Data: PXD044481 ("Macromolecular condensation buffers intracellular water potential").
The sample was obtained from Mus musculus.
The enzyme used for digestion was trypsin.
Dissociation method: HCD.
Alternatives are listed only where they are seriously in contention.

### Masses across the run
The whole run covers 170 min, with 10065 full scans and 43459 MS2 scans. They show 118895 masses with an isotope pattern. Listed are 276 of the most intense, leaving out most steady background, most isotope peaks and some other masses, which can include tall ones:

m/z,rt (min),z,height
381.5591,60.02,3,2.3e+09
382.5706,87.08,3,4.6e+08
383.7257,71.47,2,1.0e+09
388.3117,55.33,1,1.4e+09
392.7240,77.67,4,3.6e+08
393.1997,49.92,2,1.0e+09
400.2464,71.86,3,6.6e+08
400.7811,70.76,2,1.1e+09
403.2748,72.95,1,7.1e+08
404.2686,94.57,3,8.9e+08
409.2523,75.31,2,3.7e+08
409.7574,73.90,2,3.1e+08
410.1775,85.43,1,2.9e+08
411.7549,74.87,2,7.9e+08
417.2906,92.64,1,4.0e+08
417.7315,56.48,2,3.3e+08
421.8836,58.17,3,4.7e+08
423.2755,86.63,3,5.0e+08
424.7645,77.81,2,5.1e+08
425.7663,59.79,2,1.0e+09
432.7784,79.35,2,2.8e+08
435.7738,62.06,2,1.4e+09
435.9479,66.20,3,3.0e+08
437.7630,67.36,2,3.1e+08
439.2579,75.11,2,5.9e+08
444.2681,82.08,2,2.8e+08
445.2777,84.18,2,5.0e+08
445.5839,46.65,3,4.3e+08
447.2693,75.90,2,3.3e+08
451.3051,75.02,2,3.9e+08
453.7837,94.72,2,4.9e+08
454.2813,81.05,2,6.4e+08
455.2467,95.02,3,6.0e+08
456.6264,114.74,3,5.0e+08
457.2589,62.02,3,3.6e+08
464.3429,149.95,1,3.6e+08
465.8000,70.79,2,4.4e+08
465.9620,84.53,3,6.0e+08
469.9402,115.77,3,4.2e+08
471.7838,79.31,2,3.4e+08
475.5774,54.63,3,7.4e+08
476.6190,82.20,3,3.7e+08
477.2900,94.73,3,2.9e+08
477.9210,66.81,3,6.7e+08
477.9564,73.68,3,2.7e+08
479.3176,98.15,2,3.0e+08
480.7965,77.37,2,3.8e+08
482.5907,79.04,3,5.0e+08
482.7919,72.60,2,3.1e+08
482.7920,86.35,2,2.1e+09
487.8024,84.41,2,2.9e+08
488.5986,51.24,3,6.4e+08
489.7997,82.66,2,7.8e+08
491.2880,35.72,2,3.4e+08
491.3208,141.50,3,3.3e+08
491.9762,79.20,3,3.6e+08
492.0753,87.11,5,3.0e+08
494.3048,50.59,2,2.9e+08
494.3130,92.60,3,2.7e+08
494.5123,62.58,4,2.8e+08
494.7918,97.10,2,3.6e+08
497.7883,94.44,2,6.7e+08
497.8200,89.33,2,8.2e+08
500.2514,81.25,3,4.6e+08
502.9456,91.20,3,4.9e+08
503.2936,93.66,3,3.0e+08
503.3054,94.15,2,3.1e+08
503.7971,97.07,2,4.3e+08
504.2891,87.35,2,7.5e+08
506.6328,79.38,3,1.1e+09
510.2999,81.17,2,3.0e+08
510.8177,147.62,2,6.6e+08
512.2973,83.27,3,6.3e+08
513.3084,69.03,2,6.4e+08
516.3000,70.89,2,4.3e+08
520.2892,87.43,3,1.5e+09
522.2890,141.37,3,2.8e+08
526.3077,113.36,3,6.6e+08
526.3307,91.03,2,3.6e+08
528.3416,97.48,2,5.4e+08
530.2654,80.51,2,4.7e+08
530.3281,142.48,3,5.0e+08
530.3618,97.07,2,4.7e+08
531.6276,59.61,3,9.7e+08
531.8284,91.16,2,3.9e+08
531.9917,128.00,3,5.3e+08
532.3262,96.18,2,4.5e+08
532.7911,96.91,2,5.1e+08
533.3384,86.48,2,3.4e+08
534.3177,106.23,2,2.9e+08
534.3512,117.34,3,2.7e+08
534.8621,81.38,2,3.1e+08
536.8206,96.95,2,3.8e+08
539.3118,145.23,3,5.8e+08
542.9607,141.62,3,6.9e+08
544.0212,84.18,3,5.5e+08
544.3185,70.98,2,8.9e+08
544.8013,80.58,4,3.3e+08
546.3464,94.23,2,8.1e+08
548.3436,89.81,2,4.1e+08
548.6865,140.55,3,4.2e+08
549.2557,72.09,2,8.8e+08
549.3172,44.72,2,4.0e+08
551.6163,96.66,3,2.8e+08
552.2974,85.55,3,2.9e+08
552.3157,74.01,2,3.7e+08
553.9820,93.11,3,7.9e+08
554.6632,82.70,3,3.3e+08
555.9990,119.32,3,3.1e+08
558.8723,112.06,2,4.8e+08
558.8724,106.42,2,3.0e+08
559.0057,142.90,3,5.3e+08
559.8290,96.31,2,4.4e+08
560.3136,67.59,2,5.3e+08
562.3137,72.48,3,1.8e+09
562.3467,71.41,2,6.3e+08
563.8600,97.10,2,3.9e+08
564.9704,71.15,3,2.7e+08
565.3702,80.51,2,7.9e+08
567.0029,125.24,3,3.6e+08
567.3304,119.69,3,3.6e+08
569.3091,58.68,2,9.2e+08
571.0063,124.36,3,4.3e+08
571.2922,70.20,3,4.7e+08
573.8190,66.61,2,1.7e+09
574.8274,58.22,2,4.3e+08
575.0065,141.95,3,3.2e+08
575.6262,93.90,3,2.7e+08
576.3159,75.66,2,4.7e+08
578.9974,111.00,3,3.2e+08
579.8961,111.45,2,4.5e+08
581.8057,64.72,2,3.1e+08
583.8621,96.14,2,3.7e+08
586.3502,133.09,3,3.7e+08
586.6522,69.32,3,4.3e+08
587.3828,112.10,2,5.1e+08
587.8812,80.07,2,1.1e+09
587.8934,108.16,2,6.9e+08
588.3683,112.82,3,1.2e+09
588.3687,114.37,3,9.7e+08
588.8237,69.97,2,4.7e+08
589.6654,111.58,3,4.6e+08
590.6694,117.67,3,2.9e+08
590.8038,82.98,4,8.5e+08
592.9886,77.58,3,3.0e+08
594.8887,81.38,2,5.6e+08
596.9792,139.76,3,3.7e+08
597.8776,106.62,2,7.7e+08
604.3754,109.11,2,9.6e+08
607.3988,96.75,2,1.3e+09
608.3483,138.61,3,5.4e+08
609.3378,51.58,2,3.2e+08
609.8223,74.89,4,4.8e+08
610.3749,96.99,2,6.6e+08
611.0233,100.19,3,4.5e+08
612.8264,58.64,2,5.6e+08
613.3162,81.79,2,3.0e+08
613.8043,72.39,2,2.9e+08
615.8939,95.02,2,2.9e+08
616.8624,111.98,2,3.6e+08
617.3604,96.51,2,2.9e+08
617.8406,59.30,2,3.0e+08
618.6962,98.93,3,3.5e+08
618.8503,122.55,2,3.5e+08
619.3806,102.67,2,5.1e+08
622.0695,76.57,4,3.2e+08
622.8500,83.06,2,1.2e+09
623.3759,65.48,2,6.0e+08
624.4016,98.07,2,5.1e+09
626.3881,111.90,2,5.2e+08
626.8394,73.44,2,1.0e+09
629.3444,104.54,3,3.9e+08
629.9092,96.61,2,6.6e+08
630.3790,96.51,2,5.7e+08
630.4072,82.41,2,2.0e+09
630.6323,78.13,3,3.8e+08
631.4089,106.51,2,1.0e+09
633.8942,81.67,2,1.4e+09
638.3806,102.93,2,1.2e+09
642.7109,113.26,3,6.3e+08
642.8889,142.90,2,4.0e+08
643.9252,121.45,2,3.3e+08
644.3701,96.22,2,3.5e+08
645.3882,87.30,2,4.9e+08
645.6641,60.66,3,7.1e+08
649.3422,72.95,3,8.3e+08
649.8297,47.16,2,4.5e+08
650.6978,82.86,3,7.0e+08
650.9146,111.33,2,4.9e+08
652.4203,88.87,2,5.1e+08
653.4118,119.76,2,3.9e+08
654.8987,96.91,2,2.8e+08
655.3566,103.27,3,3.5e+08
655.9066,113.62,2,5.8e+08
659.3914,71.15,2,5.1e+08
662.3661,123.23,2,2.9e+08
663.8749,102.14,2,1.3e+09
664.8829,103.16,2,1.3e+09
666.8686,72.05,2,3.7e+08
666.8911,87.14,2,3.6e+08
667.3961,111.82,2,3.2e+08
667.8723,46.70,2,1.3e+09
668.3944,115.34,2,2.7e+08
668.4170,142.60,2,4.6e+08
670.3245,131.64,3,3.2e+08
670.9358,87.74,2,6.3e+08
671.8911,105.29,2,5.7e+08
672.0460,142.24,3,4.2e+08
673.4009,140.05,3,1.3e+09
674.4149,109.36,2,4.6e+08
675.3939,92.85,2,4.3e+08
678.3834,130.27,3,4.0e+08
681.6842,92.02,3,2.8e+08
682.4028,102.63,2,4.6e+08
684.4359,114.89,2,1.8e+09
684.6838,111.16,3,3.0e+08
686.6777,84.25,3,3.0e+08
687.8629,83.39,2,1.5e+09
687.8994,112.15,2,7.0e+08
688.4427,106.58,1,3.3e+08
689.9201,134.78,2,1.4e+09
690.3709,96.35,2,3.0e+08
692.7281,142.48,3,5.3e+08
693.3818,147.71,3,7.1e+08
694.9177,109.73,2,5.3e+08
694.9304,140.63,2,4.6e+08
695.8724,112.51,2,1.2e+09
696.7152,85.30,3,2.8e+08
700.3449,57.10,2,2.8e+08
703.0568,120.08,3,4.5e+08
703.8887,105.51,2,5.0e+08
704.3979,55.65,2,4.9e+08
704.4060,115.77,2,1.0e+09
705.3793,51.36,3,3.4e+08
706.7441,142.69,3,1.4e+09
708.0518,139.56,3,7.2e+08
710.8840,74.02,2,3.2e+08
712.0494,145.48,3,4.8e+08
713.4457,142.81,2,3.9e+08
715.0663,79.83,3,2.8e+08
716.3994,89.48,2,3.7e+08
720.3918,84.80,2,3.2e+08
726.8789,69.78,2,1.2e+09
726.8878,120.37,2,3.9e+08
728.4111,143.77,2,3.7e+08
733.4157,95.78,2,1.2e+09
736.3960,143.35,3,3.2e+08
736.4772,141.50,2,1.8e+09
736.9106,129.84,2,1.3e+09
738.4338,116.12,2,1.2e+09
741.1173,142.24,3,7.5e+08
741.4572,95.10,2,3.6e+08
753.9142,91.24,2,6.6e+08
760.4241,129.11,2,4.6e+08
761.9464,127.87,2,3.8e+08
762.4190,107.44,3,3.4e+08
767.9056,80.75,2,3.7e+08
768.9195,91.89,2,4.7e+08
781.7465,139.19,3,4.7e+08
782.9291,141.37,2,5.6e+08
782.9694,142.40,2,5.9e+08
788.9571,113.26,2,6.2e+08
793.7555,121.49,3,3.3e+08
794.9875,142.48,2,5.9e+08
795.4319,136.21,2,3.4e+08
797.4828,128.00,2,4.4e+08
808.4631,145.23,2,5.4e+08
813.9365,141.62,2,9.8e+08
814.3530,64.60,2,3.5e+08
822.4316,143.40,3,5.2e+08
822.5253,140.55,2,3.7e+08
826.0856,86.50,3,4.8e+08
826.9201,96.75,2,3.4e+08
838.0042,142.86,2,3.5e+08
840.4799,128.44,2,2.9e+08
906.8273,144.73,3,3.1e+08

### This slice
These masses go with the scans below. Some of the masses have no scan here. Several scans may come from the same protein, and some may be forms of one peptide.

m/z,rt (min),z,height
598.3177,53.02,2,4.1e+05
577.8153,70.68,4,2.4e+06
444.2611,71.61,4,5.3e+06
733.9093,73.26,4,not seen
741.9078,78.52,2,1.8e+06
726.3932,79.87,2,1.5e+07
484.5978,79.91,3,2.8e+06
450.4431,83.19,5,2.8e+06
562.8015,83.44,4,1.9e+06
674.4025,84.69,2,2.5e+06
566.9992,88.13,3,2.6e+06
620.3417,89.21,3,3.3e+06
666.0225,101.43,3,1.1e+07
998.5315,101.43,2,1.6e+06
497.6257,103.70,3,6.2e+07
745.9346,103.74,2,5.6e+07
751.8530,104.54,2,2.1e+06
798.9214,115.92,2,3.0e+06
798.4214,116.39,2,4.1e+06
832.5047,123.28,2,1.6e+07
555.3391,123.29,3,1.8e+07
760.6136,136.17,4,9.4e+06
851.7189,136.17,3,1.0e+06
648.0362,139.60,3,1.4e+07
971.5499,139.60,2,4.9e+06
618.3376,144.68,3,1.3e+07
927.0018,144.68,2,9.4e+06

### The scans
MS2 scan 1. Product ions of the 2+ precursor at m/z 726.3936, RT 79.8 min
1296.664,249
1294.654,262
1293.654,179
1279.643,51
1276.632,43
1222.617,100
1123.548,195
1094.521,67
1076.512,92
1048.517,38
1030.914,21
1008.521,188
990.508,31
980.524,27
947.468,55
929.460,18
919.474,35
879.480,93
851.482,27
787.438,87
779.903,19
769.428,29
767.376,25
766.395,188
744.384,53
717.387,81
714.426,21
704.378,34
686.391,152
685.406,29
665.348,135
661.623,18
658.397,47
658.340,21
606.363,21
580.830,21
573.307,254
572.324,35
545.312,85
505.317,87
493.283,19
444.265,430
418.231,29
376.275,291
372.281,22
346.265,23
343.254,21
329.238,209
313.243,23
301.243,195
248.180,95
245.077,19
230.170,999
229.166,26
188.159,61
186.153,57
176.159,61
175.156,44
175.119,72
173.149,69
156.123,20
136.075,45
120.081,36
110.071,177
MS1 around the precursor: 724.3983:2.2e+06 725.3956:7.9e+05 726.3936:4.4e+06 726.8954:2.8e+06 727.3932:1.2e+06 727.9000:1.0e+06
Assignments: 230.170 [cleaved tag], 245.077 [DE internal], 301.243 [a1], 329.238 [b1], 376.275 [y1], 444.265 [b2], 505.317 [y2], 545.312 [a3], 573.307 [b3], 658.397 [a4], 665.348 [y3], 686.391 [b4], 717.387 [prec-H2O++], 766.395 [y4], 769.428 [b5-H2O], 787.438 [b5], 879.480 [y5], 919.474 [a6], 929.460 [b6-H2O], 947.468 [b6], 990.508 [y6-H2O], 1008.521 [y6], 1048.517 [a7], 1076.512 [b7], 1123.548 [y7]
Peptide matches:
1. [TMT6plex]-VDELTC[Carbamidomethyl]EK[TMT6plex] (0.99)
From: C-Jun-amino-terminal kinase-interacting protein 4 (Spag9, Q58A65)

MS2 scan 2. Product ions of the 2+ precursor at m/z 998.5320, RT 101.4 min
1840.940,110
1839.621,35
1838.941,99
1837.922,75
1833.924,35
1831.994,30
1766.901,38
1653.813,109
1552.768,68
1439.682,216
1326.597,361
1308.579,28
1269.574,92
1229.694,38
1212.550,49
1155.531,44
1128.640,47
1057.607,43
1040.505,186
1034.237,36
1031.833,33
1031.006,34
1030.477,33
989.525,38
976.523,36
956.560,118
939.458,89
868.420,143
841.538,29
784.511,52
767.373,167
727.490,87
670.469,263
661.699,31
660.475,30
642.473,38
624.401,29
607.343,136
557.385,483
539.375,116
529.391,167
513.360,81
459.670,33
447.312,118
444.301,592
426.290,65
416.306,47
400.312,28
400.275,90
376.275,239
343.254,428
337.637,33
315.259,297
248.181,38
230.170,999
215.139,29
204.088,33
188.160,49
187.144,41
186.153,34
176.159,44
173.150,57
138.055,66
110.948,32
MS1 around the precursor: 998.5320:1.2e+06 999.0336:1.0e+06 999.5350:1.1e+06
Assignments: 187.144 [TI-CO internal], 215.139 [TI internal], 230.170 [cleaved tag], 315.259 [a1], 343.254 [b1], 376.275 [y1], 416.306 [a2], 426.290 [b2-H2O], 444.301 [b2], 447.312 [y2], 529.391 [a3], 539.375 [b3-H2O], 557.385 [b3], 607.343 [y3], 642.473 [a4], 670.469 [b4], 727.490 [b5], 767.373 [y4], 784.511 [b6], 841.538 [b7], 868.420 [y5], 939.458 [y6], 956.560 [b8], 989.525 [prec-H2O++], 1040.505 [y7], 1057.607 [b9], 1128.640 [b10], 1155.531 [y8], 1212.550 [y9], 1229.694 [b11], 1269.574 [y10], 1308.579 [y11-H2O], 1326.597 [y11], 1439.682 [y12], 1552.768 [y13], 1653.813 [y14]
Peptide matches:
1. [TMT6plex]-ITIIGGGDTATC[Carbamidomethyl]C[Carbamidomethyl]AK[TMT6plex] (0.99)
From: Phosphoglycerate kinase 1 (Pgk1, P09411)

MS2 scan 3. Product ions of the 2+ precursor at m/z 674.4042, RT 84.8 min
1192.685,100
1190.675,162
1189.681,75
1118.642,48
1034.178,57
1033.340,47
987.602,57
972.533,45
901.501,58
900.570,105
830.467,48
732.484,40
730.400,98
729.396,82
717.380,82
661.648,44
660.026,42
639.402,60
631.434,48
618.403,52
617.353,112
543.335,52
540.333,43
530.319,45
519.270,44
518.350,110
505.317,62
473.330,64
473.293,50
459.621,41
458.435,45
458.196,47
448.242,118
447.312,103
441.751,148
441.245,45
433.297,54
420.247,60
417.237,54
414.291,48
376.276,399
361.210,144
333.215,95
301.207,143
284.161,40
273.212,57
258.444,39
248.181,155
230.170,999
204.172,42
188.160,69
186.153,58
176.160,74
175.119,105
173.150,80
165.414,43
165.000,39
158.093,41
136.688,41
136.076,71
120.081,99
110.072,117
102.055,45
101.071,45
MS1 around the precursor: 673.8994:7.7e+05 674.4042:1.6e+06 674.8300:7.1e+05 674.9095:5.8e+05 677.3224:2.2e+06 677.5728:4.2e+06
Assignments: 230.170 [cleaved tag], 333.215 [a1], 361.210 [b1], 376.276 [y1], 420.247 [a2], 447.312 [y2], 448.242 [b2], 518.350 [y3], 631.434 [y4], 717.380 [b5], 732.484 [y5], 830.467 [b6], 900.570 [y7], 901.501 [b7], 972.533 [b8], 987.602 [y8]
Peptide matches:
1. [TMT6plex]-MSPATIAAK[TMT6plex] (0.99)
From: Protein MTSS 2 (Mtss2, Q6P9S0)

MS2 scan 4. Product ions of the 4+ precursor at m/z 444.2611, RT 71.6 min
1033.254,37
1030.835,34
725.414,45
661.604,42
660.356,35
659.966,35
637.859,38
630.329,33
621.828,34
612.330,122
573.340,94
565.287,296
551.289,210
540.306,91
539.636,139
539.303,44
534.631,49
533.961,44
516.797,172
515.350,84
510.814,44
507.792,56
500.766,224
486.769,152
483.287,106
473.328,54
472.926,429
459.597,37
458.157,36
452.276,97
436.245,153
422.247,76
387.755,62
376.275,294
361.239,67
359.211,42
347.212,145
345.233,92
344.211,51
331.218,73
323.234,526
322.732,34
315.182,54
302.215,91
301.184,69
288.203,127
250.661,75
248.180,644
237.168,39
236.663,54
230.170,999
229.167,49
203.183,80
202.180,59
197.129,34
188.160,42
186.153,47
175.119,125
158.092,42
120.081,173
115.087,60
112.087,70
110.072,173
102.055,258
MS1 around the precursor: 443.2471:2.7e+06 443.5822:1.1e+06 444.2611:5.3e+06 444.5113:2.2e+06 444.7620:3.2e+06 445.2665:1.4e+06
Assignments: 102.055 [imm(E)], 112.087 [imm(R-NH3)], 230.170 [cleaved tag], 250.661 [b2++], 315.182 [b3++], 323.234 [y3++], 344.211 [b1], 376.275 [y1], 387.755 [y4++], 436.245 [b5++], 452.276 [y5++], 483.287 [b2-NH3], 500.766 [b6++], 507.792 [y6-H2O++], 515.350 [y2-NH3], 516.797 [y6++], 565.287 [b7++], 573.340 [y7++], 612.330 [b3-NH3], 621.828 [b8++], 637.859 [y8++], 725.414 [b4-NH3]
Peptide matches:
1. [TMT6plex]-NRELEEELRK[TMT6plex] (0.99)
From: C-Jun-amino-terminal kinase-interacting protein 4 (Spag9, Q58A65)

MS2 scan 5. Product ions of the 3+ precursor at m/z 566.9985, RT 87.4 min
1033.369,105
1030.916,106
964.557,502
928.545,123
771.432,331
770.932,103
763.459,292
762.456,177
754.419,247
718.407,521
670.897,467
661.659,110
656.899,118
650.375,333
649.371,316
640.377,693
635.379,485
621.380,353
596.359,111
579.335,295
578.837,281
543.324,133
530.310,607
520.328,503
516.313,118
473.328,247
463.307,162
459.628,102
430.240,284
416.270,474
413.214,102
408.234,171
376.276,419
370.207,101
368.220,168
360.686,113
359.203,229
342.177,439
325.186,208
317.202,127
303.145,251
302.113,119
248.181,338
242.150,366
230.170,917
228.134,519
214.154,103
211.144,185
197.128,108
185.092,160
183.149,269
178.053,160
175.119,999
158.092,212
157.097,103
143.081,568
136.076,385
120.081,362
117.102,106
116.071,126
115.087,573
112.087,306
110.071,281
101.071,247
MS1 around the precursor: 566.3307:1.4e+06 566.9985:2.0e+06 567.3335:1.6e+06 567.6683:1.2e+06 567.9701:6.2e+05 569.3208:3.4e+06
Assignments: 112.087 [imm(R-NH3)], 136.076 [imm(Y)], 157.097 [PS-CO internal], 158.092 [y1-NH3], 175.119 [y1], 183.149 [PL-CO internal], 185.092 [PS internal], 211.144 [PL internal], 228.134 [LN internal], 230.170 [cleaved tag], 317.202 [b1], 325.186 [PLN internal], 342.177 [y3-NH3], 359.203 [y3], 368.220 [b4++], 408.234 [b5-NH3++], 413.214 [y4-NH3], 416.270 [b2], 430.240 [y4], 530.310 [b7++], 543.324 [y5], 578.837 [b8++], 579.335 [b3], 635.379 [b9++], 640.377 [y6], 670.897 [b10++], 718.407 [b4-NH3], 754.419 [y7], 928.545 [b6-NH3], 964.557 [y9]
Peptide matches:
1. [TMT6plex]-SVYRPLNPLAPSR (0.99)
From: ERO1-like protein beta (Ero1b, Q8R2E9)

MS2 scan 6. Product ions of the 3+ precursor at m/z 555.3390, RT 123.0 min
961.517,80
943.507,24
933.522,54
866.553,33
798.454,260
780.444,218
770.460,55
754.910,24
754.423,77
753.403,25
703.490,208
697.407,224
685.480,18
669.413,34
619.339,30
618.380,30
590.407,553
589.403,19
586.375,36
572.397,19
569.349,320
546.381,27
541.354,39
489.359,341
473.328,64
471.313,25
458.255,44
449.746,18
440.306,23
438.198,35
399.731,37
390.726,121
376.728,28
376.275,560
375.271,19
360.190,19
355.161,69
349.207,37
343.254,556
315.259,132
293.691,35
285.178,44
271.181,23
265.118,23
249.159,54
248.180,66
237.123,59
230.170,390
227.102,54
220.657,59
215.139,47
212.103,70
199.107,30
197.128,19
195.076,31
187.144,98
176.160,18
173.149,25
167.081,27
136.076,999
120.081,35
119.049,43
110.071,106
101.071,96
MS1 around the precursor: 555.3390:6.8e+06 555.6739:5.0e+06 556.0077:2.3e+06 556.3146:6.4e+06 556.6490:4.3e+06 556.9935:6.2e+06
Assignments: 101.071 [imm(Q)], 136.076 [imm(Y)], 187.144 [IT-CO internal], 197.128 [IT-H2O internal], 199.107 [PE-CO internal], 215.139 [IT internal], 227.102 [PE internal], 230.170 [cleaved tag], 237.123 [TY-CO internal], 265.118 [TY internal], 315.259 [a1], 343.254 [b1], 355.161 [PEQ internal], 376.275 [y1], 440.306 [b2], 489.359 [y2], 541.354 [a3], 569.349 [b3], 572.397 [y3-H2O], 590.407 [y3], 669.413 [a4], 685.480 [y4-H2O], 697.407 [b4], 703.490 [y4], 770.460 [a5], 780.444 [b5-H2O], 798.454 [b5], 866.553 [y5], 933.522 [a6], 943.507 [b6-H2O], 961.517 [b6]
Peptide matches:
1. [TMT6plex]-IPEQTYITLK[TMT6plex] (0.99)
From: Centrosomal protein of 170 kDa (Cep170, Q6A065)

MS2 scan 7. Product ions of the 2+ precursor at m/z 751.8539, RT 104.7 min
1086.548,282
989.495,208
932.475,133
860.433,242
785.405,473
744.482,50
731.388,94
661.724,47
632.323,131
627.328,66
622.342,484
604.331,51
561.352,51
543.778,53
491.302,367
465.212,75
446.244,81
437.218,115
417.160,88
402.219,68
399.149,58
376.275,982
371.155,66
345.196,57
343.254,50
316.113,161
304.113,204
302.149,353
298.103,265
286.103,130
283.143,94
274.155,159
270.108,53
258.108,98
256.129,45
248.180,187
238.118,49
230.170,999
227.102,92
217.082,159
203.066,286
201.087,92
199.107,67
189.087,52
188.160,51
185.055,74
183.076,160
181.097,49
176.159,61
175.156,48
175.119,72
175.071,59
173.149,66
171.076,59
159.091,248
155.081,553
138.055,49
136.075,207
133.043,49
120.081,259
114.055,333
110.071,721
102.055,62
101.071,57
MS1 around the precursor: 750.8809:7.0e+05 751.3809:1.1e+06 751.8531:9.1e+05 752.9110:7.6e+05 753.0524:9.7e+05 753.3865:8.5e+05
Assignments: 114.055 [b1], 120.081 [imm(F)], 136.075 [imm(Y)], 155.081 [PG internal], 175.071 [SD-CO internal], 181.097 [TP-H2O internal], 183.076 [b2-H2O], 185.055 [SD-H2O internal], 189.087 [DT-CO internal], 199.107 [TP internal], 201.087 [b2], 203.066 [SD internal], 217.082 [DT internal], 230.170 [cleaved tag], 238.118 [TPG-H2O internal], 256.129 [TPG internal], 286.103 [SDT-H2O internal], 298.103 [b3-H2O], 302.149 [PGF internal], 304.113 [SDT internal], 316.113 [b3], 371.155 [DTPG internal], 376.275 [y1], 399.149 [b4-H2O], 417.160 [b4], 465.212 [PGFY internal], 491.302 [y2], 543.778 [y7++], 604.331 [y3-H2O], 622.342 [y3], 785.405 [y4], 932.475 [y5], 989.495 [y6], 1086.548 [y7]
Peptide matches:
1. [Acetyl]-ASDTPGFYMDK[TMT6plex] (0.99)
From: Interferon-induced, double-stranded RNA-activated protein kinase (Eif2ak2, Q03963)

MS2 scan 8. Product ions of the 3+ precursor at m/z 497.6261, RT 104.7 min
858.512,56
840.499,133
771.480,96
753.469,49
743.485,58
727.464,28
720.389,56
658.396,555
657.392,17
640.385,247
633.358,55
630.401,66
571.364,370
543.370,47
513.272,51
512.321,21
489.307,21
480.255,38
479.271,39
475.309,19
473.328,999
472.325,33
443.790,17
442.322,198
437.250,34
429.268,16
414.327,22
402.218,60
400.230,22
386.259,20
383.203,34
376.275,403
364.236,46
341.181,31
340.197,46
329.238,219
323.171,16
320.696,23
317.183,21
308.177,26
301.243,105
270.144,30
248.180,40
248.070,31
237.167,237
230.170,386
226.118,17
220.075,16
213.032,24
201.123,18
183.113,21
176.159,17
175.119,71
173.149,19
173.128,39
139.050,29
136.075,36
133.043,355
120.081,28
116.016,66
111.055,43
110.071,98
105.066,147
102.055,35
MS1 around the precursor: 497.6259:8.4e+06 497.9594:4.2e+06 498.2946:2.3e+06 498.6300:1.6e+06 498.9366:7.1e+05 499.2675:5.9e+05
Assignments: 102.055 [imm(E)], 133.043 [imm(C(cam))], 173.128 [SL-CO internal], 183.113 [SL-H2O internal], 201.123 [SL internal], 220.075 [SC[Carbamidomethyl]-CO internal], 230.170 [cleaved tag], 237.167 [y2++], 248.070 [SC[Carbamidomethyl] internal], 301.243 [a1], 317.183 [y3++], 329.238 [b1], 376.275 [y1], 414.327 [a2], 442.322 [b2], 473.328 [y2], 543.370 [a3], 571.364 [b3], 630.401 [a4], 633.358 [y3], 640.385 [b4-H2O], 658.396 [b4], 720.389 [y4], 743.485 [a5], 753.469 [b5-H2O], 771.480 [b5], 840.499 [b6-H2O], 858.512 [b6]
Peptide matches:
1. [TMT6plex]-VLESLSC[Carbamidomethyl]PK[TMT6plex] (0.99)
From: GDH/6PGL endoplasmic bifunctional protein (H6pd, Q8CFX1)

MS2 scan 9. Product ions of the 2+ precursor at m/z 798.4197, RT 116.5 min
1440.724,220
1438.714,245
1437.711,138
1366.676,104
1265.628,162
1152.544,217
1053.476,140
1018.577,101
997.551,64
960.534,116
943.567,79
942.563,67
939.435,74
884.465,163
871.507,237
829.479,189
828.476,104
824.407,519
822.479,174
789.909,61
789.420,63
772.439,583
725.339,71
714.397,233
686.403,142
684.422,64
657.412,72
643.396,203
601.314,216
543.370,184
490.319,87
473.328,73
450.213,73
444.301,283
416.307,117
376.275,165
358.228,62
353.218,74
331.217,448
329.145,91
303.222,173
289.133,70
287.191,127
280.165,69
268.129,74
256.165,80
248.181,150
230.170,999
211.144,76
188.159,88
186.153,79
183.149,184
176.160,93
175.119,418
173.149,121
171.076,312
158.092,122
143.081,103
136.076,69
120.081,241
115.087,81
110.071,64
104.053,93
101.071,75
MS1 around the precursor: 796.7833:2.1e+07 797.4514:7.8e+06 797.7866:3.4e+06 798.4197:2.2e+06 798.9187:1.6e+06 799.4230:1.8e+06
Assignments: 101.071 [imm(Q)], 104.053 [imm(M)], 120.081 [imm(F)], 158.092 [y1-NH3], 175.119 [y1], 230.170 [cleaved tag], 289.133 [y2-NH3], 303.222 [a1], 329.145 [VND internal], 331.217 [b1], 416.307 [a2], 444.301 [b2], 450.213 [y4], 543.370 [b3], 657.412 [b4], 725.339 [y6], 772.439 [b5], 789.420 [prec-H2O++], 789.909 [prec-NH3++], 824.407 [y7], 871.507 [b6], 939.435 [y8], 1018.577 [b7], 1053.476 [y9], 1152.544 [y10], 1265.628 [y11]
Peptide matches:
1. [TMT6plex]-TIVNDVFQGSMR (0.99)
From: Ubiquitin carboxyl-terminal hydrolase 39 (Usp39, Q3TIX9)

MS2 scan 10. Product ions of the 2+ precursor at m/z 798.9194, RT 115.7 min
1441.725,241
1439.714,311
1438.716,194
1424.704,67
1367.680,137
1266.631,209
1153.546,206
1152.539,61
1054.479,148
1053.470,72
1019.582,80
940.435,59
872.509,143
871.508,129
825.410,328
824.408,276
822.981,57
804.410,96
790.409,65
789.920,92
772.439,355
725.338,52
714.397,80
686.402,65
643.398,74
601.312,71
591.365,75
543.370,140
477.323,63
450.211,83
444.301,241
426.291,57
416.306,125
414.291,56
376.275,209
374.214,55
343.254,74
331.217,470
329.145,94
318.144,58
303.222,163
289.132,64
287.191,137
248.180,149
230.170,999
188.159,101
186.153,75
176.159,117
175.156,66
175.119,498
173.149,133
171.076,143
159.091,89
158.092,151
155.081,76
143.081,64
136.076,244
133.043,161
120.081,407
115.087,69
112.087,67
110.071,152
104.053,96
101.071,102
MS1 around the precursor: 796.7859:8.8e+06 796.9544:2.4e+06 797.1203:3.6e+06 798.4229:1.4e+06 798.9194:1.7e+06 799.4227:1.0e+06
Assignments: 101.071 [imm(Q)], 104.053 [imm(M)], 112.087 [imm(R-NH3)], 120.081 [imm(F)], 158.092 [y1-NH3], 175.119 [y1], 230.170 [cleaved tag], 289.132 [y2-NH3], 303.222 [a1], 329.145 [VND internal], 331.217 [b1], 416.306 [a2], 426.291 [b2-H2O], 444.301 [b2], 450.211 [y4], 543.370 [b3], 725.338 [y6], 772.439 [b5], 824.408 [y7], 825.410 [y7 isotope], 871.508 [b6], 872.509 [b6 isotope], 1053.470 [y9], 1054.479 [y9 isotope], 1152.539 [y10], 1153.546 [y10 isotope]
Peptide matches:
1. [TMT6plex]-TIVNDVFQGSMR via the M+1 peak (0.90)
From: Ubiquitin carboxyl-terminal hydrolase 39 (Usp39, Q3TIX9)

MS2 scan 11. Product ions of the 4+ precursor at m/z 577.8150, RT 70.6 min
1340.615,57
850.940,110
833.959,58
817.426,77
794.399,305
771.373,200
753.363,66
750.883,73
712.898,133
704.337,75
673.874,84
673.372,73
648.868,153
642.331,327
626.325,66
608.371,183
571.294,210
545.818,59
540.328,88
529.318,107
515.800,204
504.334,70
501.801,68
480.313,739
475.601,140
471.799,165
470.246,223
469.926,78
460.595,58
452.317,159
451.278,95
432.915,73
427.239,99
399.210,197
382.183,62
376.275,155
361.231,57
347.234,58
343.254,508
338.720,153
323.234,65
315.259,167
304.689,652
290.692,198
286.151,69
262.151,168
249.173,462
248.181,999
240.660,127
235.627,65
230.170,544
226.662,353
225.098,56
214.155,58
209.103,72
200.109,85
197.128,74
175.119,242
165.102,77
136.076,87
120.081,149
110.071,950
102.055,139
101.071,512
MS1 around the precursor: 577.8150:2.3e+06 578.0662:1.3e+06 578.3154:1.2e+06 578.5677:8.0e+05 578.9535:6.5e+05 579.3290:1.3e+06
Assignments: 101.071 [imm(Q)], 102.055 [imm(E)], 110.071 [imm(H)], 175.119 [y1], 200.109 [y3++], 230.170 [cleaved tag], 235.627 [y4++], 262.151 [y2], 286.151 [y5++], 382.183 [y3-NH3], 399.210 [y3], 470.246 [y4], 571.294 [y5], 642.331 [y6], 753.363 [y7-H2O], 771.373 [y7], 833.959 [b13++], 1340.615 [y13-H2O]
Peptide matches:
1. TK[TMT6plex]LHQLSGSDQLEATAHSR (0.90)
From: C-Jun-amino-terminal kinase-interacting protein 4 (Spag9, Q58A65)

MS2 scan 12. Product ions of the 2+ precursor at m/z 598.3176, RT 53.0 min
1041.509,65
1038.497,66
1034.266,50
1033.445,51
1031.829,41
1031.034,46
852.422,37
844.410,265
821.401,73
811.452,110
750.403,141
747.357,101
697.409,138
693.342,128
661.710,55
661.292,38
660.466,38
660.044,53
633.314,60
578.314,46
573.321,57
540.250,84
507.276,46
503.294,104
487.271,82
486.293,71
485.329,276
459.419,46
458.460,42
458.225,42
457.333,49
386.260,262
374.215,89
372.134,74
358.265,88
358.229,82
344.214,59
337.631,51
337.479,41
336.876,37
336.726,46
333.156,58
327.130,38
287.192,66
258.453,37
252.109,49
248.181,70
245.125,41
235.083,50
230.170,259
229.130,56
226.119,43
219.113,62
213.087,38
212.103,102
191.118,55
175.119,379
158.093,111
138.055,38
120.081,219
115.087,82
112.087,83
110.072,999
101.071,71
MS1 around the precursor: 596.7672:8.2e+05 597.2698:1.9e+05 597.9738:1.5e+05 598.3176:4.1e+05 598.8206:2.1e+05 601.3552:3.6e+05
Assignments: 101.071 [imm(Q)], 112.087 [imm(R-NH3)], 158.093 [y1-NH3], 175.119 [y1], 230.170 [cleaved tag], 245.125 [y2-NH3], 344.214 [b1], 503.294 [y4], 507.276 [b2], 578.314 [b3], 693.342 [b4], 821.401 [b5], 852.422 [y7]
Peptide matches:
1. [TMT6plex]-NYADQISR (0.80)
From: C-Jun-amino-terminal kinase-interacting protein 4 (Spag9, Q58A65) (or a close relative), if the peptide is right
Likely co-fragmented peptide: [TMT6plex]-GVVPDNHPNC[Carbamidomethyl]VGAAR/3 at m/z 597.98, with 374.215 [y4], 386.260 [b2], 485.329 [b3], 633.314 [y6], 697.409 [b5], 747.357 [y7], 811.452 [b6], 844.410 [y8]

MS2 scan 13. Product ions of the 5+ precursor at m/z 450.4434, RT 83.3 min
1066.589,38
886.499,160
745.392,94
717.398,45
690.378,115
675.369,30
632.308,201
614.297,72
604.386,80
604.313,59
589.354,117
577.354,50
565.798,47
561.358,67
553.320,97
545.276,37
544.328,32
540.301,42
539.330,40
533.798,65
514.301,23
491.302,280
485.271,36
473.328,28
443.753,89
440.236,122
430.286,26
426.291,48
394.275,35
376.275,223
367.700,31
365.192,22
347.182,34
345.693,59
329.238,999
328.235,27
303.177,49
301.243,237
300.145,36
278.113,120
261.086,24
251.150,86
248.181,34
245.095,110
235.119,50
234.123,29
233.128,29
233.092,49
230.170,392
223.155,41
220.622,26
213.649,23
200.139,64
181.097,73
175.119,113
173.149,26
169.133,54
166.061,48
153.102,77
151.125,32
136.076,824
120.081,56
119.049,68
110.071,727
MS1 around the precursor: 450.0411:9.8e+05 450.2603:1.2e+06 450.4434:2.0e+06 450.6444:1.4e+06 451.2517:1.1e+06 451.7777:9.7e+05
Assignments: 110.071 [imm(H)], 136.076 [imm(Y)], 175.119 [y1], 220.622 [y3++], 223.155 [IH-CO internal], 230.170 [cleaved tag], 235.119 [HP internal], 245.095 [PM[Oxidation] internal], 251.150 [IH internal], 278.113 [YN internal], 301.243 [a1], 303.177 [y2], 329.238 [b1], 345.693 [y5++], 365.192 [NIH internal], 426.291 [b2], 440.236 [y3], 443.753 [y7++], 533.798 [y9-CH4SO++], 553.320 [y4], 561.358 [a3], 565.798 [y9++], 589.354 [b3], 690.378 [y5], 886.499 [y7], 1066.589 [y9-CH4SO]
Peptide matches:
1. [TMT6plex]-VPYYNIHPM[Oxidation]PVHLHQR via the M+2 peak (0.85)
2. [TMT6plex]-VPYYNIHP[Oxidation]MPVHLHQR via the M+2 peak (0.10)
The doubt is over which residue is modified.
From: GDH/6PGL endoplasmic bifunctional protein (H6pd, Q8CFX1)

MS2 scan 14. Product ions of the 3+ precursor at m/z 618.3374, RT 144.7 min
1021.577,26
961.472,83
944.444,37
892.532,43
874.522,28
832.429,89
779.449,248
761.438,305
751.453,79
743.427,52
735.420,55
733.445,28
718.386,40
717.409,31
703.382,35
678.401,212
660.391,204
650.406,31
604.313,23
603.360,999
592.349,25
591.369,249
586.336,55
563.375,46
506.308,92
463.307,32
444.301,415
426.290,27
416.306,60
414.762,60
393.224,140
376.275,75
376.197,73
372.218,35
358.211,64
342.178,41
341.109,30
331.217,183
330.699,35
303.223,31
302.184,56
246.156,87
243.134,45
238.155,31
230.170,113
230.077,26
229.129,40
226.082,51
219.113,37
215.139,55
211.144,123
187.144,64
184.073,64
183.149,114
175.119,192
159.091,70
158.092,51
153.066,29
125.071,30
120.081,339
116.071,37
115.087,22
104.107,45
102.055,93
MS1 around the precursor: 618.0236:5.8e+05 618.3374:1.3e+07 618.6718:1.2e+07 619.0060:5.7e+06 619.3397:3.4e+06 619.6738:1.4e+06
Assignments: 102.055 [imm(E)], 120.081 [imm(F)], 158.092 [y1-NH3], 175.119 [y1], 183.149 [PL-CO internal], 187.144 [TL-CO internal], 211.144 [PL internal], 215.139 [TL internal], 219.113 [FA internal], 229.129 [y2-NH3], 230.077 [ND internal], 230.170 [cleaved tag], 243.134 [LE internal], 246.156 [y2], 302.184 [y5++], 303.223 [a1], 331.217 [b1], 358.211 [PLF internal], 376.197 [y3-NH3], 393.224 [y3], 416.306 [a2], 426.290 [b2-H2O], 444.301 [b2], 506.308 [y4], 563.375 [a3], 586.336 [y5-NH3], 591.369 [b3], 603.360 [y5], 650.406 [a4], 660.391 [b4-H2O], 678.401 [b4], 718.386 [y6], 751.453 [a5], 761.438 [b5-H2O], 779.449 [b5], 832.429 [y7], 874.522 [b6-H2O], 892.532 [b6], 944.444 [y8-NH3], 961.472 [y8], 1021.577 [b7]
Peptide matches:
1. [TMT6plex]-TIFSTLENDPLFAR (0.99)
From: Peroxisomal acyl-coenzyme A oxidase 3 (Acox3, Q9EPL9)

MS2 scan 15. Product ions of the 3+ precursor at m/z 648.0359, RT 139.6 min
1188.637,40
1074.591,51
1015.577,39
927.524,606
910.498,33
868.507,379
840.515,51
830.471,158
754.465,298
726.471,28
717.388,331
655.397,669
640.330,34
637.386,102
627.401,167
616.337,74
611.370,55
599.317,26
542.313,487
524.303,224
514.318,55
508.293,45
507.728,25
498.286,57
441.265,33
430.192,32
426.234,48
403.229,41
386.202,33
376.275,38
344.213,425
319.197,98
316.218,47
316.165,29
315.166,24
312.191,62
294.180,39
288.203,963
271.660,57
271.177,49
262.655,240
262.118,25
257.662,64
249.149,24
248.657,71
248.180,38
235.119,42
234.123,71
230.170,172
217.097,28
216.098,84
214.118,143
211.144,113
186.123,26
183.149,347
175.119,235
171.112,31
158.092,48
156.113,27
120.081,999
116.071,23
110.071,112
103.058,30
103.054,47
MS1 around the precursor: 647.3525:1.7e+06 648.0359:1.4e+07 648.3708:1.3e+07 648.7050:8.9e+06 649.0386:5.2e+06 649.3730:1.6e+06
Assignments: 120.081 [imm(F)], 158.092 [y1-NH3], 175.119 [y1], 183.149 [PI-CO internal], 186.123 [VN-CO internal], 211.144 [PI internal], 214.118 [VN internal], 216.098 [TN internal], 230.170 [cleaved tag], 234.123 [NF-CO internal], 262.118 [NF internal], 271.177 [y2-NH3], 288.203 [y2], 294.180 [PTI-H2O internal], 312.191 [PTI internal], 315.166 [TNV internal], 316.218 [a1], 344.213 [b1], 386.202 [y3-NH3], 403.229 [y3], 426.234 [PITN internal], 430.192 [TNVD internal], 441.265 [b2], 514.318 [a3], 524.303 [b3-H2O], 542.313 [b3], 599.317 [y5-NH3], 616.337 [y5], 627.401 [a4], 637.386 [b4-H2O], 640.330 [PITNVD internal], 655.397 [b4], 717.388 [y6], 726.471 [a5], 754.465 [b5], 830.471 [y7], 840.515 [a6], 868.507 [b6], 910.498 [y8-NH3], 927.524 [y8], 1015.577 [b7], 1074.591 [y9], 1188.637 [y10]
Peptide matches:
1. [TMT6plex]-NPTIVNFPITNVDLR (0.99)
From: Ubiquitin carboxyl-terminal hydrolase 39 (Usp39, Q3TIX9)

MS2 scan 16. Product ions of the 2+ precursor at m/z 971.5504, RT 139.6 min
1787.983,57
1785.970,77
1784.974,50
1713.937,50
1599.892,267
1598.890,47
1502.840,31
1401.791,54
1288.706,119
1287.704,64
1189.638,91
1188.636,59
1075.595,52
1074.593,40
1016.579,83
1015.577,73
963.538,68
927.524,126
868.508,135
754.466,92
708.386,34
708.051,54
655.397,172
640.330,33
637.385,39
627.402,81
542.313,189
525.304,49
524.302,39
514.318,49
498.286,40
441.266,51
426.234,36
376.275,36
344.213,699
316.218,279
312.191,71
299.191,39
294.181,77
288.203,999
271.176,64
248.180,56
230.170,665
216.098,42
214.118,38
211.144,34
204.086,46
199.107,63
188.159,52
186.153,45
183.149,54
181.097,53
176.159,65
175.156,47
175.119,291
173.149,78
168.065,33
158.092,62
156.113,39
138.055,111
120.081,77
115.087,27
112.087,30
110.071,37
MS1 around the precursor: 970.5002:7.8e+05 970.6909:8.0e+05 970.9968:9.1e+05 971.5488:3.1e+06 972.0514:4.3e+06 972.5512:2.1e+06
Same neutral mass as scan 15, at another charge and at about the same time. Shared peaks include that scan's b5, b6, b7, y1, y2, y8, y9 and y10.
Assignments: 112.087 [imm(R-NH3)], 120.081 [imm(F)], 158.092 [y1-NH3], 175.119 [y1], 181.097 [PT-H2O internal], 183.149 [PI-CO internal], 199.107 [PT internal], 211.144 [PI internal], 214.118 [VN internal], 216.098 [TN internal], 230.170 [cleaved tag], 271.176 [y2-NH3], 288.203 [y2], 294.181 [PTI-H2O internal], 312.191 [PTI internal], 316.218 [a1], 344.213 [b1], 426.234 [PITN internal], 441.266 [b2], 514.318 [a3], 524.302 [b3-H2O], 525.304 [PTIVN internal], 542.313 [b3], 627.402 [a4], 637.385 [b4-H2O], 640.330 [PITNVD internal], 655.397 [b4], 754.466 [b5], 868.508 [b6], 927.524 [y8], 1015.577 [b7], 1016.579 [b7 isotope], 1074.593 [y9], 1075.595 [y9 isotope], 1188.636 [y10], 1287.704 [y11], 1598.890 [y14]
Peptide matches:
1. [TMT6plex]-NPTIVNFPITNVDLR (0.99)
From: Ubiquitin carboxyl-terminal hydrolase 39 (Usp39, Q3TIX9)

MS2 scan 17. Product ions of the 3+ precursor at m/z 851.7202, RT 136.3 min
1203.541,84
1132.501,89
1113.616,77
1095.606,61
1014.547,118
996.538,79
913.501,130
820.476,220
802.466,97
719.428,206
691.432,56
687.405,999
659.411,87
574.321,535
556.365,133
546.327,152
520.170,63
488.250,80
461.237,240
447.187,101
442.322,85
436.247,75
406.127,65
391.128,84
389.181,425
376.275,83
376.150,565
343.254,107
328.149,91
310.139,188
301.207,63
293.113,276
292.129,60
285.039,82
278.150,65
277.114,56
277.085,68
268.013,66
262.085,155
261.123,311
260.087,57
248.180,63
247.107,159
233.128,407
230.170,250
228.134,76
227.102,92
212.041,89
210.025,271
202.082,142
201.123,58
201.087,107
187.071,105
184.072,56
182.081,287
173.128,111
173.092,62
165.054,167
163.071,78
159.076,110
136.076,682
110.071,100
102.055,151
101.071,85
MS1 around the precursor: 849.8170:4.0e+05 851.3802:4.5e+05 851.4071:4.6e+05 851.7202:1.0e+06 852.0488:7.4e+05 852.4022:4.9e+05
Assignments: 102.055 [imm(E)], 136.076 [imm(Y)], 182.081 [y1], 230.170 [cleaved tag], 293.113 [y2-H2O], 301.207 [b1], 310.139 [PET-H2O internal], 328.149 [PET internal], 376.150 [PYD internal], 391.128 [NM[Oxidation]E internal], 406.127 [M[Oxidation]EE internal], 447.187 [PYDA internal], 461.237 [b2], 520.170 [NM[Oxidation]EE internal], 546.327 [a3], 574.321 [b3], 659.411 [a4], 687.405 [b4], 913.501 [b6], 996.538 [b7-H2O], 1014.547 [b7], 1095.606 [b8-H2O], 1113.616 [b8]
Peptide matches:
1. [TMT6plex]-AC[Carbamidomethyl]LLPETVNM[Oxidation]EEYPYDAEY via the M+1 peak (0.70)
2. [TMT6plex]-AC[Carbamidomethyl]LLPETVNMEEYP[Oxidation]YDAEY via the M+1 peak (0.20)
The doubt is over which residue is modified.
From: Aldose reductase-related protein 2 (Akr1b8, P45377)

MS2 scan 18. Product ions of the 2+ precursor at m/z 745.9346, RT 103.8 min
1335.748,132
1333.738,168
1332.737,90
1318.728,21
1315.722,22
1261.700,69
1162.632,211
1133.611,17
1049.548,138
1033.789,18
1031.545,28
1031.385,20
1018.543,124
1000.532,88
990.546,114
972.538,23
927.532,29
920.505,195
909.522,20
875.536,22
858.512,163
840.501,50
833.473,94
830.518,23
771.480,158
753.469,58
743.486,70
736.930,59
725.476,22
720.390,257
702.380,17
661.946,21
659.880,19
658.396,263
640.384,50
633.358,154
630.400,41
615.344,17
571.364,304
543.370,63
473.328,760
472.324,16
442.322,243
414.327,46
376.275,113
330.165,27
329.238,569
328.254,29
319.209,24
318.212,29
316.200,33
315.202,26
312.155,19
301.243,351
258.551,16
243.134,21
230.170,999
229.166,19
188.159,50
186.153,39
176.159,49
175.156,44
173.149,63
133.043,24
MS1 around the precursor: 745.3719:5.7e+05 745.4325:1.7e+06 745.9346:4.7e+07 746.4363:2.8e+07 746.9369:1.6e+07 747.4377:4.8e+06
Same neutral mass as scan 8, at another charge. Recurring here: that scan's b3, b4, b5, b6, y1, y2, y3 and y4.
Assignments: 133.043 [imm(C(cam))], 230.170 [cleaved tag], 243.134 [LE internal], 301.243 [a1], 312.155 [LES-H2O internal], 329.238 [b1], 330.165 [LES internal], 376.275 [y1], 414.327 [a2], 442.322 [b2], 473.328 [y2], 543.370 [a3], 571.364 [b3], 615.344 [y3-H2O], 630.400 [a4], 633.358 [y3], 640.384 [b4-H2O], 658.396 [b4], 702.380 [y4-H2O], 720.390 [y4], 736.930 [prec-H2O++], 743.486 [a5], 753.469 [b5-H2O], 771.480 [b5], 830.518 [a6], 833.473 [y5], 840.501 [b6-H2O], 858.512 [b6], 920.505 [y6], 990.546 [a7], 1000.532 [b7-H2O], 1018.543 [b7], 1031.545 [y7-H2O], 1049.548 [y7], 1162.632 [y8]
Peptide matches:
1. [TMT6plex]-VLESLSC[Carbamidomethyl]PK[TMT6plex] (0.99)
From: GDH/6PGL endoplasmic bifunctional protein (H6pd, Q8CFX1)

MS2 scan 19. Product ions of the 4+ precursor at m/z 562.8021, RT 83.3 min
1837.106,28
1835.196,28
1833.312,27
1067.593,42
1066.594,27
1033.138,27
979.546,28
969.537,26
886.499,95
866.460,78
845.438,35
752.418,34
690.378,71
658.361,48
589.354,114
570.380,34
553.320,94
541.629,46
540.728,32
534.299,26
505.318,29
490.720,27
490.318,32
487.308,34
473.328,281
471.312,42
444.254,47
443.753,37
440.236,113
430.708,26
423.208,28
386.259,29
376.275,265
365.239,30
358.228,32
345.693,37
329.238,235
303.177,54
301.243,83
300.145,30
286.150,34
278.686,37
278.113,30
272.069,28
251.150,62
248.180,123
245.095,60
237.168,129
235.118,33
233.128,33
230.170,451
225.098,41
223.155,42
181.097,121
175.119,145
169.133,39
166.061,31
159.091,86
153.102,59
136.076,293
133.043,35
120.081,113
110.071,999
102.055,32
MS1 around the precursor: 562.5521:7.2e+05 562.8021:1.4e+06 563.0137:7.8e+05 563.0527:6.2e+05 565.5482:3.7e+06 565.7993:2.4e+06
Assignments: 110.071 [imm(H)], 136.076 [imm(Y)], 175.119 [y1], 223.155 [IH-CO internal], 230.170 [cleaved tag], 235.118 [HP internal], 245.095 [PM[Oxidation] internal], 251.150 [IH internal], 278.113 [YN internal], 286.150 [y2-NH3], 301.243 [a1], 303.177 [y2], 329.238 [b1], 345.693 [y5++], 423.208 [y3-NH3], 440.236 [y3], 443.753 [y7++], 444.254 [y7++ isotope], 553.320 [y4], 589.354 [b3], 690.378 [y5], 752.418 [b4], 866.460 [b5], 886.499 [y7], 969.537 [y8-CH4SO], 979.546 [b6], 1066.594 [y9-CH4SO], 1067.593 [y9-CH4SO isotope]
Peptide matches:
1. [TMT6plex]-VPYYNIHPM[Oxidation]PVHLHQR via the M+2 peak (0.90)
2. [TMT6plex]-VPYYNIHP[Oxidation]MPVHLHQR via the M+2 peak (0.05)
The doubt is over which residue is modified.
From: GDH/6PGL endoplasmic bifunctional protein (H6pd, Q8CFX1)

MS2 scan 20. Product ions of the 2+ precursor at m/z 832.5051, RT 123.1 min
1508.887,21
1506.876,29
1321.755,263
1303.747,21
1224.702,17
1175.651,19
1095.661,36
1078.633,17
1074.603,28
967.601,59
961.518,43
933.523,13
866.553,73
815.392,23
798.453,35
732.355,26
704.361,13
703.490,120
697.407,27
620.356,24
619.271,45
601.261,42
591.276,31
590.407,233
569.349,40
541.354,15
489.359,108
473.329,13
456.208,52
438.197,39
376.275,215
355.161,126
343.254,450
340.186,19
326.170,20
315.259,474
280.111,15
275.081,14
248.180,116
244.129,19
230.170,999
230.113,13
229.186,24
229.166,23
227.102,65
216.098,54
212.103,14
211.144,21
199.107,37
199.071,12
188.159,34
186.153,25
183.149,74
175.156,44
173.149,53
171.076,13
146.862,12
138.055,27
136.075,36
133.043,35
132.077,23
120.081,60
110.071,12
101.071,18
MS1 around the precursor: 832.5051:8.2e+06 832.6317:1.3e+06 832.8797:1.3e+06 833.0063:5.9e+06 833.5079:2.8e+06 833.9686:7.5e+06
The same neutral mass as scan 6, in a different charge state and at about the same time. Shared peaks include scan 6's b4, b5, b6, y1, y2, y3, y4 and y5.
Assignments: 101.071 [imm(Q)], 136.075 [imm(Y)], 199.107 [PE-CO internal], 212.103 [QT-H2O internal], 227.102 [PE internal], 230.113 [QT internal], 230.170 [cleaved tag], 315.259 [a1], 343.254 [b1], 355.161 [PEQ internal], 376.275 [y1], 456.208 [PEQT internal], 489.359 [y2], 541.354 [a3], 569.349 [b3], 590.407 [y3], 619.271 [PEQTY internal], 697.407 [b4], 703.490 [y4], 732.355 [PEQTYI internal], 798.453 [b5], 866.553 [y5], 933.523 [a6], 961.518 [b6], 967.601 [y6], 1074.603 [b7], 1078.633 [y7-NH3], 1095.661 [y7], 1175.651 [b8], 1224.702 [y8], 1303.747 [y9-H2O], 1321.755 [y9]
Peptide matches:
1. [TMT6plex]-IPEQTYITLK[TMT6plex] (0.99)
From: Centrosomal protein of 170 kDa (Cep170, Q6A065)

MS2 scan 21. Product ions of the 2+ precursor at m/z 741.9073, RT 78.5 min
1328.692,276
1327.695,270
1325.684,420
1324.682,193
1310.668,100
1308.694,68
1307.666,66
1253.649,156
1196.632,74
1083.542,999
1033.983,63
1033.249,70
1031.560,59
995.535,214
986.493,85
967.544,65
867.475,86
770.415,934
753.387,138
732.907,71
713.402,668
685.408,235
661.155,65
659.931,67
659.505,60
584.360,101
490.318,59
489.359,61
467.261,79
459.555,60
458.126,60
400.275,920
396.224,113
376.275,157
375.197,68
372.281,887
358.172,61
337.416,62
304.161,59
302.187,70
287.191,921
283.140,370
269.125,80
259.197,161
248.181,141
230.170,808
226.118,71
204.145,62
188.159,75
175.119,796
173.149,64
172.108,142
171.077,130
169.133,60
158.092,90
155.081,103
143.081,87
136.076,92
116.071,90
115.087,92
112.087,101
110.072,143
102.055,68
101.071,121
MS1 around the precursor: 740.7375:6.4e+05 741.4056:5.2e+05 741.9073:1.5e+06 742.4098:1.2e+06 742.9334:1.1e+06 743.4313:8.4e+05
Assignments: 101.071 [imm(Q)], 102.055 [imm(E)], 112.087 [imm(R-NH3)], 155.081 [PG internal], 158.092 [y1-NH3], 175.119 [y1], 230.170 [cleaved tag], 259.197 [a1], 283.140 [PGQ internal], 287.191 [b1], 304.161 [y2], 358.172 [y3-NH3], 372.281 [a2], 375.197 [y3], 396.224 [PGQL internal], 400.275 [b2], 467.261 [PGQLA internal], 584.360 [b4], 685.408 [a5], 713.402 [b5], 732.907 [prec-H2O++], 753.387 [y7-NH3], 770.415 [y7], 867.475 [b7], 967.544 [a8], 986.493 [y9], 995.535 [b8], 1083.542 [y10], 1196.632 [y11], 1308.694 [b11]
Peptide matches:
1. [TMT6plex]-GLPSEPGQLAER (0.99)
From: Activating molecule in BECN1-regulated autophagy protein 1 (Ambra1, A2AH22)

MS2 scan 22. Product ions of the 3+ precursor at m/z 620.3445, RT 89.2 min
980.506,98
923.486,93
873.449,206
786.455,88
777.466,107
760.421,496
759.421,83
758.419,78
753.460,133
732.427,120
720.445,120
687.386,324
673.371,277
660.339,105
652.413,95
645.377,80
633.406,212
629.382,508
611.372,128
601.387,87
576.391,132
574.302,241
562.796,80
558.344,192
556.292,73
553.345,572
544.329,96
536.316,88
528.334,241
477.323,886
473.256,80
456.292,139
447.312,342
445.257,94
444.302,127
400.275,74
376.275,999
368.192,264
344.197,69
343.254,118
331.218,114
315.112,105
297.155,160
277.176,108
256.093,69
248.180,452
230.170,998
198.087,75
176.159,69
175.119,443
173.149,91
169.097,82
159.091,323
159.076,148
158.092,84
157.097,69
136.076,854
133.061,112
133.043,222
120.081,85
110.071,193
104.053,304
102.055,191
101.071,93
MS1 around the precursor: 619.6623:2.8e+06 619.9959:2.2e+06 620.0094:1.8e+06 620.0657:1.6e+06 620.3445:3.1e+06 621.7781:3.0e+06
Assignments: 101.071 [imm(Q)], 104.053 [imm(M)], 136.076 [imm(Y)], 230.170 [cleaved tag], 343.254 [b1], 376.275 [y1], 400.275 [b2], 477.323 [y2], 528.334 [b3], 576.391 [y3], 601.387 [a4], 611.372 [b4-H2O], 629.382 [b4], 720.445 [y5], 732.427 [a5], 760.421 [b5], 777.466 [y6], 923.486 [b6], 980.506 [b7]
Peptide matches:
1. [TMT6plex]-IGQTMYGTGSGVTK[TMT6plex] via the M+1 peak (0.99)
From: Interferon-induced, double-stranded RNA-activated protein kinase (Eif2ak2, Q03963)

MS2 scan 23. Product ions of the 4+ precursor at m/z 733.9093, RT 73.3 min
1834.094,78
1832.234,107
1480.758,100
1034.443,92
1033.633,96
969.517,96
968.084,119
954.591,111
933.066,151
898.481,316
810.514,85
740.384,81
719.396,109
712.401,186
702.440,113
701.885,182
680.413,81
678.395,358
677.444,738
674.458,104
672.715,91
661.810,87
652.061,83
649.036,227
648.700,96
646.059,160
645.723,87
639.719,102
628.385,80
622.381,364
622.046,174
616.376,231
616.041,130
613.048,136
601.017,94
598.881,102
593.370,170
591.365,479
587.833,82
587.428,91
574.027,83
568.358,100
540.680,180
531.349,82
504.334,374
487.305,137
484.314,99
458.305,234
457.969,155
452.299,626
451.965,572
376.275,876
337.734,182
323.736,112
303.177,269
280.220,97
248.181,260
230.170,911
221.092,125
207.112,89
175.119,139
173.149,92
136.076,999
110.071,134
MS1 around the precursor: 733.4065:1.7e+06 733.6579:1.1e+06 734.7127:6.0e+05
Assignments: nothing assigned
Peptide matches: unassigned

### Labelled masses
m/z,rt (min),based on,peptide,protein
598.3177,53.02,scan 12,[TMT6plex]-NYADQISR (uncertain),"Spag9 (or a close relative), if the peptide is right"
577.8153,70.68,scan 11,TK[TMT6plex]LHQLSGSDQLEATAHSR,Spag9
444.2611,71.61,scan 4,[TMT6plex]-NRELEEELRK[TMT6plex],Spag9
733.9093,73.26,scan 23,unassigned,-
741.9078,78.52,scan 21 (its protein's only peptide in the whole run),[TMT6plex]-GLPSEPGQLAER,Ambra1 (rests on one peptide)
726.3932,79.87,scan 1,[TMT6plex]-VDELTC[Carbamidomethyl]EK[TMT6plex],Spag9
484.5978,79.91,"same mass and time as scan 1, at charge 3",[TMT6plex]-VDELTC[Carbamidomethyl]EK[TMT6plex],Spag9
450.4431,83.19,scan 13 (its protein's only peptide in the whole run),[TMT6plex]-VPYYNIHPM[Oxidation]PVHLHQR via the M+2 peak (site uncertain),H6pd (rests on one peptide)
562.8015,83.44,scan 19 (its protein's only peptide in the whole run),[TMT6plex]-VPYYNIHPM[Oxidation]PVHLHQR via the M+2 peak (site uncertain),H6pd (rests on one peptide)
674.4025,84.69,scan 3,[TMT6plex]-MSPATIAAK[TMT6plex],Mtss2
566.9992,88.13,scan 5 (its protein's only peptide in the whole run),[TMT6plex]-SVYRPLNPLAPSR,Ero1b (rests on one peptide)
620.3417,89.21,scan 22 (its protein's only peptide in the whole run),[TMT6plex]-IGQTMYGTGSGVTK[TMT6plex] via the M+1 peak,Eif2ak2 (rests on one peptide)
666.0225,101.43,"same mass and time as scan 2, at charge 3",[TMT6plex]-ITIIGGGDTATC[Carbamidomethyl]C[Carbamidomethyl]AK[TMT6plex],Pgk1
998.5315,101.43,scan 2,[TMT6plex]-ITIIGGGDTATC[Carbamidomethyl]C[Carbamidomethyl]AK[TMT6plex],Pgk1
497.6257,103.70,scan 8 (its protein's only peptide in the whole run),[TMT6plex]-VLESLSC[Carbamidomethyl]PK[TMT6plex],H6pd (rests on one peptide)
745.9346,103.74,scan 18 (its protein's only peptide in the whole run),[TMT6plex]-VLESLSC[Carbamidomethyl]PK[TMT6plex],H6pd (rests on one peptide)
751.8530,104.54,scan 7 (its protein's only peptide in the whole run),[Acetyl]-ASDTPGFYMDK[TMT6plex],Eif2ak2 (rests on one peptide)
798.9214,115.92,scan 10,[TMT6plex]-TIVNDVFQGSMR via the M+1 peak,Usp39
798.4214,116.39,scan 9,[TMT6plex]-TIVNDVFQGSMR,Usp39
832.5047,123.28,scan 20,[TMT6plex]-IPEQTYITLK[TMT6plex],Cep170
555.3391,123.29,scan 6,[TMT6plex]-IPEQTYITLK[TMT6plex],Cep170
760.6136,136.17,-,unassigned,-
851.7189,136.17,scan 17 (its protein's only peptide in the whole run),[TMT6plex]-AC[Carbamidomethyl]LLPETVNM[Oxidation]EEYPYDAEY via the M+1 peak (site uncertain),Akr1b8 (rests on one peptide)
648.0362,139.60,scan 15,[TMT6plex]-NPTIVNFPITNVDLR,Usp39
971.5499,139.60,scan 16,[TMT6plex]-NPTIVNFPITNVDLR,Usp39
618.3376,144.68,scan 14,[TMT6plex]-TIFSTLENDPLFAR,Acox3
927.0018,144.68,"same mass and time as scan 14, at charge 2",[TMT6plex]-TIFSTLENDPLFAR,Acox3

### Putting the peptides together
- Scans 1, 4 and 11: 3 peptides of C-Jun-amino-terminal kinase-interacting protein 4 (Spag9, Q58A65). These scans cover residues 177-195, 438-445 and 466-475 of its 1321 residues. Scan 12 may belong here too.
- Scans 7 and 22: 2 peptides of Interferon-induced, double-stranded RNA-activated protein kinase (Eif2ak2, Q03963). These scans cover residues 2-12 and 132-145 of its 515 residues.
- Scans 8, 13, 18 and 19: 2 peptides of GDH/6PGL endoplasmic bifunctional protein (H6pd, Q8CFX1). These scans cover residues 77-85 and 644-659 of its 789 residues.
- Scans 9, 10, 15 and 16: 2 peptides of Ubiquitin carboxyl-terminal hydrolase 39 (Usp39, Q3TIX9). These scans cover residues 342-353 and 466-480 of its 564 residues.